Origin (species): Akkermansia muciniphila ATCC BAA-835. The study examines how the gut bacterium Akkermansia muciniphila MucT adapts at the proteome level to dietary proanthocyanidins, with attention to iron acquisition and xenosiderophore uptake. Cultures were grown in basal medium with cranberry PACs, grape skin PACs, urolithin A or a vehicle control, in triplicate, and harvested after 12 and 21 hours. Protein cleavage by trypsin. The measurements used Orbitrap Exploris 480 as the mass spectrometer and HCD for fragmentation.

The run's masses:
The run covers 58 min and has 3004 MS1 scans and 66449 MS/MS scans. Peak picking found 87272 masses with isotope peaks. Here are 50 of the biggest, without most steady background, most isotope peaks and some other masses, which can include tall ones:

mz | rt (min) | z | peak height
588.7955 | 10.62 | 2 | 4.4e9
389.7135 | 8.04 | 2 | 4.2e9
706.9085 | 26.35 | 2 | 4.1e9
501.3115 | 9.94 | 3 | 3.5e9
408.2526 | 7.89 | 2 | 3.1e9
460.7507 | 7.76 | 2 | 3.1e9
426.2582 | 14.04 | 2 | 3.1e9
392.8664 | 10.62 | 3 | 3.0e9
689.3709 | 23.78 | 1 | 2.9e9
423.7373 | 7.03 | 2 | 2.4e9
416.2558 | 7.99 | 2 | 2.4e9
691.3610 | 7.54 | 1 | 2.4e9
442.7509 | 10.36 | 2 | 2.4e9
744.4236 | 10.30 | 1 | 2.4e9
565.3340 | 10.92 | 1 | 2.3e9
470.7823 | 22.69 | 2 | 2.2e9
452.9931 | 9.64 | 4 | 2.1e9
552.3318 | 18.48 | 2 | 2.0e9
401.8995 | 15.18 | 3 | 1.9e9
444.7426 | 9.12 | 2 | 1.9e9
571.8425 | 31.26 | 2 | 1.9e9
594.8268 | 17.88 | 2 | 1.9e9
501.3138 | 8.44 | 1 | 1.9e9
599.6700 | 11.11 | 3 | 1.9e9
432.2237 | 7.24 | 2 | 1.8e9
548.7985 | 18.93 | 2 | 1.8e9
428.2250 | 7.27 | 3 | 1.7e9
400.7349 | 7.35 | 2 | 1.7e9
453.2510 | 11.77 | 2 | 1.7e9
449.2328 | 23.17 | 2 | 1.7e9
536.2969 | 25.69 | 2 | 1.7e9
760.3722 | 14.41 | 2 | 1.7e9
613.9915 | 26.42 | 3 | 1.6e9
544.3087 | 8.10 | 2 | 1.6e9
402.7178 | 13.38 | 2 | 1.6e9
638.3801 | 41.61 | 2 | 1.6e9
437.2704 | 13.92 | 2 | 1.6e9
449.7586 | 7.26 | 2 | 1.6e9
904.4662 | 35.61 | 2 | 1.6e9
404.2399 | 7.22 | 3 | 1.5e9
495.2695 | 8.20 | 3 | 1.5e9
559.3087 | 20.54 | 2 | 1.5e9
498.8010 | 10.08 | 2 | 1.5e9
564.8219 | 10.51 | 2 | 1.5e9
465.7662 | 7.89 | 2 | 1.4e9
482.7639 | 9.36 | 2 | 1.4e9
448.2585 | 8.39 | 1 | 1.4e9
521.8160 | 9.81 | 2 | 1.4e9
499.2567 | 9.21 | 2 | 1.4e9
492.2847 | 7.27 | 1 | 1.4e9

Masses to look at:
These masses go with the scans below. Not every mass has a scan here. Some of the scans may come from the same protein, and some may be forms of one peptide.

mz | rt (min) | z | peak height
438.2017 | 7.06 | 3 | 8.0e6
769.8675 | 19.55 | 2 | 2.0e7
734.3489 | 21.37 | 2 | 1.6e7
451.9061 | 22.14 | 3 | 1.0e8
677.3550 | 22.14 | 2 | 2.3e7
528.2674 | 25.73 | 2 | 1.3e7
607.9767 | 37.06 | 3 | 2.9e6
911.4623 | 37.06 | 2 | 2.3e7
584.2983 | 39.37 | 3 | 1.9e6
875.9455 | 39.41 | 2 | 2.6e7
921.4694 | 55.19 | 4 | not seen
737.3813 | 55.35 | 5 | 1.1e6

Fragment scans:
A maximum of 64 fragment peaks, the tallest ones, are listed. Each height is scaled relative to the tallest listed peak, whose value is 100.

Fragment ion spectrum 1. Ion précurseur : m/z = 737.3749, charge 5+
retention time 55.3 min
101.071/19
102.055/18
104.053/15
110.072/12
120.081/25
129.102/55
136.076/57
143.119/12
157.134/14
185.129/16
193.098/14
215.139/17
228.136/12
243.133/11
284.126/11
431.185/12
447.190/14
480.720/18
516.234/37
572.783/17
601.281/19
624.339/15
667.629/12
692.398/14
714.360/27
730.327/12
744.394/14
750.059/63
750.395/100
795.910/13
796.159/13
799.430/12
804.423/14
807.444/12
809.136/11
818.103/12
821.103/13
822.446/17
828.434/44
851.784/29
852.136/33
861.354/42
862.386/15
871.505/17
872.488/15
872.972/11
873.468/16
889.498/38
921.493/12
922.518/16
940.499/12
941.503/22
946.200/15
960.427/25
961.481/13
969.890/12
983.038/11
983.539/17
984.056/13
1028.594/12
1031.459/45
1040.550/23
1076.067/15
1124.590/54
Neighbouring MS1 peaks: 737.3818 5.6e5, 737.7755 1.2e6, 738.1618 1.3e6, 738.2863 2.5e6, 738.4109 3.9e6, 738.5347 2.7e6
Fragment annotation:
215.139 y5³⁺
871.505 y7 +DI
983.038 y17²⁺
1040.550 y18²⁺ +D
1076.067 y19²⁺ +A
1124.590 y20²⁺ +P
750.059 y20³⁺
804.423 y21³⁺ +Y
941.503 y26³⁺
730.327 b6
861.354 b7 +M
431.185 b7²⁺
960.427 b8 +V
480.720 b8²⁺
1031.459 b9 +A
516.234 b9²⁺
572.783 b10²⁺ +L
129.102 y1-H2O
102.055 a1
157.134 int AL-CO
185.129 int AL
228.136 int AGV
284.126 int PAD
447.190 int YPAD
104.053 immonium M
110.072 immonium H
120.081 immonium F
136.076 immonium Y
750.395 y20³⁺ M+1
983.539 y17²⁺ M+1
Putative peptide: ETRPDMMVALAGYPADYVEAFKEAGVDIFIHVK
Match probability: 90%
Protein: Methylmalonyl-CoA mutase (Amuc_1984, B2UNS9)

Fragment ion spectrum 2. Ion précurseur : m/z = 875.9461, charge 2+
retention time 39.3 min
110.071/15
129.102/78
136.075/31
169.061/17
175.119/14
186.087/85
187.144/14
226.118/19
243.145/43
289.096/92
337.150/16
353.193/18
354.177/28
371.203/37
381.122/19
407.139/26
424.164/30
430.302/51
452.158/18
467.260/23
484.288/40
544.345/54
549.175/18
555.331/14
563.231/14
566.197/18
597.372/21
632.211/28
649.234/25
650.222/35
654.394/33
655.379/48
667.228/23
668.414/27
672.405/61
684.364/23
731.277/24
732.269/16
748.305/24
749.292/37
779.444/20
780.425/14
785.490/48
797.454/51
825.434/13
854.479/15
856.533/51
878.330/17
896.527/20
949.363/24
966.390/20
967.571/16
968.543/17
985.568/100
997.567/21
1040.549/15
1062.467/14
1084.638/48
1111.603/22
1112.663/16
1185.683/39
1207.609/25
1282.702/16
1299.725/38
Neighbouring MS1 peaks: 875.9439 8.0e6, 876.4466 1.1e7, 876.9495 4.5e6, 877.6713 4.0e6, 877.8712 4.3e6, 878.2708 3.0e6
Fragment annotation:
430.302 y4
544.345 y5 +N
672.405 y6 +Q
785.490 y7 +I
856.533 y8 +A
985.568 y9 +E
1084.638 y10 +V
1185.683 y11 +T
1299.725 y12 +N
186.087 b2 +AN
289.096 b3 +C
452.158 b4 +Y
566.197 b5 +N
966.390 b9
655.379 y6-NH3
968.543 y9-NH3
1282.702 y12-NH3
169.061 b2-NH3
549.175 b5-NH3
649.234 b6-H2O
650.222 b6-NH3
748.305 b7-H2O
749.292 b7-NH3
878.330 b8-NH3
949.363 b9-NH3
424.164 a4
243.145 int NK
371.203 int QNK
381.122 int NCY
484.288 int IQNK
136.075 immonium Y
Putative peptide: ANCYNTVEAIQNKIGL
Match probability: 99%
Protein: Methylmalonyl-CoA mutase (Amuc_1984, B2UNS9)

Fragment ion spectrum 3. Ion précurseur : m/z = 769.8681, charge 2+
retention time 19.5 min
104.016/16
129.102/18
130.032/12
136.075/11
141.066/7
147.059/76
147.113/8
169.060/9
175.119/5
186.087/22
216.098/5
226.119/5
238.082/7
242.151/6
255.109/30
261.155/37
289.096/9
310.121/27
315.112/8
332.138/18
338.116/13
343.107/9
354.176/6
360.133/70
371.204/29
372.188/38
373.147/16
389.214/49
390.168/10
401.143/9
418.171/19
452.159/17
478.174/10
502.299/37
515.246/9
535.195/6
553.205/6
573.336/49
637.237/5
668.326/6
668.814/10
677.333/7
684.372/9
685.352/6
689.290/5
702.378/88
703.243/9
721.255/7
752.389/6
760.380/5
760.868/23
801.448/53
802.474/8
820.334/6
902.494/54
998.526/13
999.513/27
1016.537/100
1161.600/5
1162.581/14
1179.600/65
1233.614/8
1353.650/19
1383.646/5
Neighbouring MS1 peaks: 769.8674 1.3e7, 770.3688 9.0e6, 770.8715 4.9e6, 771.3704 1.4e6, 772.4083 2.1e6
Fragment annotation:
147.113 y1 +K
261.155 y2 +N
389.214 y3 +Q
502.299 y4 +I
573.336 y5 +A
702.378 y6 +E
801.448 y7 +V
902.494 y8 +T
1016.537 y9 +N
1179.600 y10 +Y
1353.650 y11 +C(+71.04)
677.333 y11²⁺
186.087 b2 +AN
360.133 b3 +C(+71.04)
637.237 b5 +YN
129.102 y1-H2O
371.204 y3-H2O
372.188 y3-NH3
684.372 y6-H2O
685.352 y6-NH3
998.526 y9-H2O
999.513 y9-NH3
1161.600 y10-H2O
1162.581 y10-NH3
668.326 y11-H2O²⁺
668.814 y11-NH3²⁺
169.060 b2-NH3
343.107 b3-NH3
721.255 b6-NH3
820.334 b7-NH3
332.138 a3
760.868 precursor-H2O²⁺
216.098 int NT
242.151 int IQ
289.096 int NC(+71.04)
310.121 int C(+71.04)Y-CO
338.116 int C(+71.04)Y
452.159 int NC(+71.04)Y
553.205 int C(+71.04)YNT
136.075 immonium Y
Putative peptide: ANC(+71.04)YNTVEAIQNK
Match probability: 90%
Protein: Methylmalonyl-CoA mutase (Amuc_1984, B2UNS9)

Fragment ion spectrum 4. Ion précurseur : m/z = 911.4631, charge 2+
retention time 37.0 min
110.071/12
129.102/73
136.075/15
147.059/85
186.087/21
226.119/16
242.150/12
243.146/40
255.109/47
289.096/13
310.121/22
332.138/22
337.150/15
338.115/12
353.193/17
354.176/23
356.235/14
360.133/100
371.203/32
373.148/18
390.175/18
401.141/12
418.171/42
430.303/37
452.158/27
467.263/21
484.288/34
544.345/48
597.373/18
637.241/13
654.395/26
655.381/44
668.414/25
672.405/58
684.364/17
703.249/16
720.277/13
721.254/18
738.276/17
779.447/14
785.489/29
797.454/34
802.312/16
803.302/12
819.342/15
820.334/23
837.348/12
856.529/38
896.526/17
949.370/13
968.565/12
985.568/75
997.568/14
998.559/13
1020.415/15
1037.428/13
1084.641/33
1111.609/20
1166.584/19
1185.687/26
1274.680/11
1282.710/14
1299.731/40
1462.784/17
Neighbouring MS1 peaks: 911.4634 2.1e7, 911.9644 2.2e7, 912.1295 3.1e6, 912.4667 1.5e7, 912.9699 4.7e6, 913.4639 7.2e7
Relative to scan 2, this peptide measures about 71.03 Da heavier. Shared peaks include that scan's y5, y6, y7, y8, y9, y10, y11 and y12. Moved by the same mass: scan 2's b3 to 360.133, b5 to 637.241, b9 to 1037.428.
Fragment annotation:
430.303 y4
544.345 y5 +N
672.405 y6 +Q
785.489 y7 +I
856.529 y8 +A
985.568 y9 +E
1084.641 y10 +V
1185.687 y11 +T
1299.731 y12 +N
1462.784 y13 +Y
186.087 b2 +AN
360.133 b3 +C(+71.04)
637.241 b5 +YN
837.348 b7 +TV
1037.428 b9 +EA
655.381 y6-NH3
484.288 y9-H2O²⁺
1282.710 y12-NH3
720.277 b6-H2O
721.254 b6-NH3
819.342 b7-H2O
820.334 b7-NH3
949.370 b8-NH3
1020.415 b9-NH3
332.138 a3
242.150 int IQ
243.146 int NK
289.096 int NC(+71.04)
310.121 int C(+71.04)Y-CO
338.115 int C(+71.04)Y
371.203 int QNK
452.158 int NC(+71.04)Y
136.075 immonium Y
Putative peptide: ANC(+71.04)YNTVEAIQNKIGL
Match probability: 90%
Protein: Methylmalonyl-CoA mutase (Amuc_1984, B2UNS9)

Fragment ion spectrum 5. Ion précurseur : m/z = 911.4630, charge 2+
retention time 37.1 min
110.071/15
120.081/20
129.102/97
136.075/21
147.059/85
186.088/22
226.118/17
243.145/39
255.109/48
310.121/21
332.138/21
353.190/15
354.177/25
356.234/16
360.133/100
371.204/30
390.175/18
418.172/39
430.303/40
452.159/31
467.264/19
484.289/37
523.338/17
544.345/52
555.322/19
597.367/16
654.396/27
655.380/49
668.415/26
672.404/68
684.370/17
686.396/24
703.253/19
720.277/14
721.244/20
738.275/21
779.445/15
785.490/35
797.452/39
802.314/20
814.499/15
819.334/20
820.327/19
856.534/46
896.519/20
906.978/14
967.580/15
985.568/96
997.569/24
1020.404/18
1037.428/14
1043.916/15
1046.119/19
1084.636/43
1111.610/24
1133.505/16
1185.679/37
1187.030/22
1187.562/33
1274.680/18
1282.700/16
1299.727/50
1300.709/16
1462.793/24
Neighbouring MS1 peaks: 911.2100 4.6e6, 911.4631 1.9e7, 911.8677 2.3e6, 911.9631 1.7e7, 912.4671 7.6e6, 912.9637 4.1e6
Same precursor as scan 4 and at about the same time. Shared peaks include that scan's y5, y6, y7, y9, y10, y11, y12 and y13.
Fragment annotation:
430.303 y4
544.345 y5 +N
672.404 y6 +Q
785.490 y7 +I
985.568 y9 +EA
1084.636 y10 +V
1185.679 y11 +T
1299.727 y12 +N
1462.793 y13 +Y
186.088 b2 +AN
360.133 b3 +C(+71.04)
1037.428 b9
655.380 y6-NH3
1282.700 y12-NH3
720.277 b6-H2O
820.327 b7-NH3
1020.404 b9-NH3
332.138 a3
243.145 int NK
371.204 int QNK
452.159 int NC(+71.04)Y
484.289 int IQNK
136.075 immonium Y
Putative peptide: ANC(+71.04)YNTVEAIQNKIGL
Match probability: 90%
Protein: Methylmalonyl-CoA mutase (Amuc_1984, B2UNS9)

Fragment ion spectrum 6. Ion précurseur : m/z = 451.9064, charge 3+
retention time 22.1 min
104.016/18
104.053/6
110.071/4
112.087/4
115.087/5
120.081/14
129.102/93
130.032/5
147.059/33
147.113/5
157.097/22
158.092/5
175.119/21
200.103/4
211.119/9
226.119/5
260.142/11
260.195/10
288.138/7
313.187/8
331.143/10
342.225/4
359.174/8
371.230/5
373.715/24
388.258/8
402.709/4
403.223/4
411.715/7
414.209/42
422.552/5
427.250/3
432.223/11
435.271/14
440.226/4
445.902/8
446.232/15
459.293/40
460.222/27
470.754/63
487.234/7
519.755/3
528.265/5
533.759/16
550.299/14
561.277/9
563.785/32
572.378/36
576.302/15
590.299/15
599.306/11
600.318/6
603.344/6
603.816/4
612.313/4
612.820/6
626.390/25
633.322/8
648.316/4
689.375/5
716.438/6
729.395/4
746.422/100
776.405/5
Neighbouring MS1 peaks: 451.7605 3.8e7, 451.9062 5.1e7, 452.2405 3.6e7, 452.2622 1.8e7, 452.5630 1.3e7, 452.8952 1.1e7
Fragment annotation:
175.119 y1 +R
435.271 y3 +FL
550.299 y4 +D
470.754 y7²⁺ +FSR
528.265 y8²⁺ +D
563.785 y9²⁺ +A
414.209 b4
561.277 b5 +F
648.316 b6 +S
402.709 b7²⁺ +R
460.222 b8²⁺ +D
533.759 b9²⁺ +F
590.299 b10²⁺ +L
158.092 y1-NH3
689.375 y5-NH3
776.405 y6-NH3
519.755 y8-NH3²⁺
633.322 y10-NH3²⁺
211.119 b2-NH3
445.902 precursor-H2O³⁺
446.232 precursor-NH3³⁺
112.087 immonium R-NH3
120.081 immonium F
Putative peptide: ARADFSRDFLR
Match probability: 99%
Protein: Methylmalonyl-CoA mutase (Amuc_1984, B2UNS9)

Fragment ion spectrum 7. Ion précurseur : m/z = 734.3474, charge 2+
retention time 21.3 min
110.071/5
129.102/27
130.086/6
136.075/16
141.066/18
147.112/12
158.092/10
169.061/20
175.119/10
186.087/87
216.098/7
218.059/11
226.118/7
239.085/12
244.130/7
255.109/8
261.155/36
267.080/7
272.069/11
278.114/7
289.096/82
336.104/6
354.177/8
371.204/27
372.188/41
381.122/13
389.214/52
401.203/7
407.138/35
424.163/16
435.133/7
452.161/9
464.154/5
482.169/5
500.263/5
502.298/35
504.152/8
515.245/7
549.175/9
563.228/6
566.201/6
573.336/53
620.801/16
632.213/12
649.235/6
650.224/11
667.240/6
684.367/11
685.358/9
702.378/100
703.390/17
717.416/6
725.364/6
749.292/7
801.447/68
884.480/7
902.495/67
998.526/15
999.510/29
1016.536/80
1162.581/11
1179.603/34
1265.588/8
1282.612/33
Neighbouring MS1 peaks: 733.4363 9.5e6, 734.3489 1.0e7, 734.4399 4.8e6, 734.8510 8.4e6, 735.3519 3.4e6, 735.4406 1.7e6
Compared with scan 3, this peptide measures about 71.04 Da lighter. Shared peaks include scan 3's y3, y4, y5, y6, y7, y8, y9 and y10. Shifted by that mass: scan 3's b3 to 289.096, b5 to 566.201, y11 to 1282.612.
Fragment annotation:
147.112 y1 +K
261.155 y2 +N
389.214 y3 +Q
502.298 y4 +I
573.336 y5 +A
702.378 y6 +E
801.447 y7 +V
902.495 y8 +T
1016.536 y9 +N
1179.603 y10 +Y
1282.612 y11 +C
186.087 b2 +AN
289.096 b3 +C
452.161 b4 +Y
566.201 b5 +N
129.102 y1-H2O
130.086 y1-NH3
244.130 y2-NH3
371.204 y3-H2O
372.188 y3-NH3
684.367 y6-H2O
685.358 y6-NH3
884.480 y8-H2O
998.526 y9-H2O
999.510 y9-NH3
500.263 y9-NH3²⁺
1162.581 y10-NH3
1265.588 y11-NH3
169.061 b2-NH3
272.069 b3-NH3
435.133 b4-NH3
549.175 b5-NH3
649.235 b6-H2O
650.224 b6-NH3
749.292 b7-NH3
158.092 a2
424.163 a4
216.098 int NT
218.059 int NC
239.085 int CY-CO
267.080 int CY
278.114 int YN
381.122 int NCY
401.203 int TVEA
482.169 int CYNT
136.075 immonium Y
Putative peptide: ANCYNTVEAIQNK
Match probability: 99%
Protein: Methylmalonyl-CoA mutase (Amuc_1984, B2UNS9)

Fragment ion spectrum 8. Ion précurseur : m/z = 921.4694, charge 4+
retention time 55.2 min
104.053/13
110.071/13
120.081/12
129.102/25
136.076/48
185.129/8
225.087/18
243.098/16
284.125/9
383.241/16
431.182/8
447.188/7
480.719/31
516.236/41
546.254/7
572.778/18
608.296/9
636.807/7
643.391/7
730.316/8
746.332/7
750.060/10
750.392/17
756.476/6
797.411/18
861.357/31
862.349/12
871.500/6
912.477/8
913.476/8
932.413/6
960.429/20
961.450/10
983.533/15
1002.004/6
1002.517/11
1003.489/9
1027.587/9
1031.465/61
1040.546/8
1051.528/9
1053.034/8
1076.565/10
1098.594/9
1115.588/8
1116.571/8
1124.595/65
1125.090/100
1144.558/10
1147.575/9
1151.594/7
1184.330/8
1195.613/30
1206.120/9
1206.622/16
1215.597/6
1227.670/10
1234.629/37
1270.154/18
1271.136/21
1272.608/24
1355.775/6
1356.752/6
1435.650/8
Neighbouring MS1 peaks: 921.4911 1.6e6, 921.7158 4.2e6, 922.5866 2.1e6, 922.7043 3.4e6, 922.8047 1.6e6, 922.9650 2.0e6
Same neutral mass as scan 1, in a different charge state and at about the same time. The peaks in common include that scan's b8²⁺, b9, b9²⁺, b10²⁺, y7, y18²⁺, y20²⁺ and y20³⁺.
Fragment annotation:
383.241 y3 +HVK
643.391 y5 +FI
756.476 y6 +I
871.500 y7 +D
1027.587 y9 +GV
1227.670 y11 +EA
1355.775 y12 +K
1040.546 y18²⁺
1124.595 y20²⁺ +PA
750.060 y20³⁺
1206.120 y21²⁺ +Y
1234.629 y22²⁺ +G
1270.154 y23²⁺ +A
1151.594 y31³⁺
730.316 b6
861.357 b7 +M
431.182 b7²⁺
960.429 b8 +V
480.719 b8²⁺
1031.465 b9 +A
516.236 b9²⁺
1144.558 b10 +L
572.778 b10²⁺
1215.597 b11 +A
608.296 b11²⁺
1272.608 b12 +G
636.807 b12²⁺
1435.650 b13 +Y
129.102 y1-H2O
1115.588 y20-H2O²⁺
932.413 b17-H2O²⁺
185.129 int AL
284.125 int PAD
447.188 int YPAD
546.254 int PADYV
104.053 immonium M
110.071 immonium H
120.081 immonium F
136.076 immonium Y
750.392 y20³⁺ M+1
1125.090 y20²⁺ M+1
1206.622 y21²⁺ M+1
Putative peptide: ETRPDMMVALAGYPADYVEAFKEAGVDIFIHVK
Match probability: 90%
Protein: Methylmalonyl-CoA mutase (Amuc_1984, B2UNS9)

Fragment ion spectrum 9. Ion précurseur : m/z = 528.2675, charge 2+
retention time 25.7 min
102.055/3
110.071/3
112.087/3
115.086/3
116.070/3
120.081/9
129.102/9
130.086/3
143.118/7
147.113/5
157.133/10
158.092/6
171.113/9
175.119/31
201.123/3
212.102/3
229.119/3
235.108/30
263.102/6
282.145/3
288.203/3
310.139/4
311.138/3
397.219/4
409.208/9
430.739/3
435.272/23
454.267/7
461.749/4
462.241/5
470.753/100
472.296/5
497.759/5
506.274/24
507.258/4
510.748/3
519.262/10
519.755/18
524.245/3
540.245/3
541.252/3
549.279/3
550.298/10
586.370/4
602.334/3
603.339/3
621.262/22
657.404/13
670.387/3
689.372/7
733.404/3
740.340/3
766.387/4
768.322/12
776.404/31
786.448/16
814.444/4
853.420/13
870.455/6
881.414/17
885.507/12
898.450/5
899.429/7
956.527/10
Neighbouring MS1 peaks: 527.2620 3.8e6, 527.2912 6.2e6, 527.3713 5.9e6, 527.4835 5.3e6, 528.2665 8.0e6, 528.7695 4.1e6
Against scan 6, this peptide measures about 298.18 Da lighter. Shared peaks include that scan's y1, y3, y4 and y7²⁺. Shifted by that mass, divided by the ion's charge: that scan's b5 to 263.102 (b2 here), b8²⁺ to 311.138 (b5²⁺ here).
Fragment annotation:
175.119 y1 +R
288.203 y2 +L
435.272 y3 +F
550.298 y4 +D
397.219 y6²⁺ +SR
470.753 y7²⁺ +F
263.102 b2 +DF
621.262 b5 +SRD
311.138 b5²⁺
881.414 b7 +FL
158.092 y1-NH3
689.372 y5-NH3
776.404 y6-NH3
461.749 y7-H2O²⁺
462.241 y7-NH3²⁺
235.108 a2
853.420 a7
519.262 precursor-H2O²⁺
519.755 precursor-NH3²⁺
112.087 immonium R-NH3
120.081 immonium F
Putative peptide: DFSRDFLR
Match probability: 99%
Protein: Methylmalonyl-CoA mutase (Amuc_1984, B2UNS9)

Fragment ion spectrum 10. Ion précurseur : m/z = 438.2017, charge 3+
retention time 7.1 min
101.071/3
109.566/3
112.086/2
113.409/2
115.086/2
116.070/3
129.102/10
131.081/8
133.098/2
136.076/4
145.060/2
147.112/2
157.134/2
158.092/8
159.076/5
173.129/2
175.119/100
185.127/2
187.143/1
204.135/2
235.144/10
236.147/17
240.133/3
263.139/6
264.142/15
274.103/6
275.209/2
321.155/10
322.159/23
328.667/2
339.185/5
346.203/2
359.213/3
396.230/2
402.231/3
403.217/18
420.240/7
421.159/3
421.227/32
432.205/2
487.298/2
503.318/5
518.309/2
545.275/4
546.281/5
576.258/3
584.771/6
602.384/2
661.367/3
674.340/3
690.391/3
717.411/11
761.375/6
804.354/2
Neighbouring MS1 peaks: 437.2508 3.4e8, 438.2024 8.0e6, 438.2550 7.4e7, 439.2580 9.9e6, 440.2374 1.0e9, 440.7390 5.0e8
Fragment annotation: no assignments
Putative peptide: no confident match

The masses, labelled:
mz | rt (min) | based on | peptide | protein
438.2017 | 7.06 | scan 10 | unassigned | -
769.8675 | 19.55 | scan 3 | ANC(+71.04)YNTVEAIQNK | Methylmalonyl-CoA mutase (B2UNS9)
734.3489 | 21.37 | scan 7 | ANCYNTVEAIQNK | Methylmalonyl-CoA mutase (B2UNS9)
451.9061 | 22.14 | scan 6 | ARADFSRDFLR | Methylmalonyl-CoA mutase (B2UNS9)
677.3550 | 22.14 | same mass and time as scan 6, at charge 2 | ARADFSRDFLR | Methylmalonyl-CoA mutase (B2UNS9)
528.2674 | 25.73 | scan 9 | DFSRDFLR | Methylmalonyl-CoA mutase (B2UNS9)
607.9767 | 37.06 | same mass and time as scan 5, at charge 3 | ANC(+71.04)YNTVEAIQNKIGL | Methylmalonyl-CoA mutase (B2UNS9)
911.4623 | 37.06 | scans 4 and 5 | ANC(+71.04)YNTVEAIQNKIGL | Methylmalonyl-CoA mutase (B2UNS9)
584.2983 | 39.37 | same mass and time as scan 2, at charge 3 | ANCYNTVEAIQNKIGL | Methylmalonyl-CoA mutase (B2UNS9)
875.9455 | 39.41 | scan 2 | ANCYNTVEAIQNKIGL | Methylmalonyl-CoA mutase (B2UNS9)
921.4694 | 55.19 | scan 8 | ETRPDMMVALAGYPADYVEAFKEAGVDIFIHVK | Methylmalonyl-CoA mutase (B2UNS9)
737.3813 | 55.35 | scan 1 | ETRPDMMVALAGYPADYVEAFKEAGVDIFIHVK | Methylmalonyl-CoA mutase (B2UNS9)

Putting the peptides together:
- Scans 1, 2, 3, 4, 5, 6, 7, 8 and 9: 5 peptides of Methylmalonyl-CoA mutase (Amuc_1984, B2UNS9). These scans cover residues 574-584 and 636-684 of its 684 residues.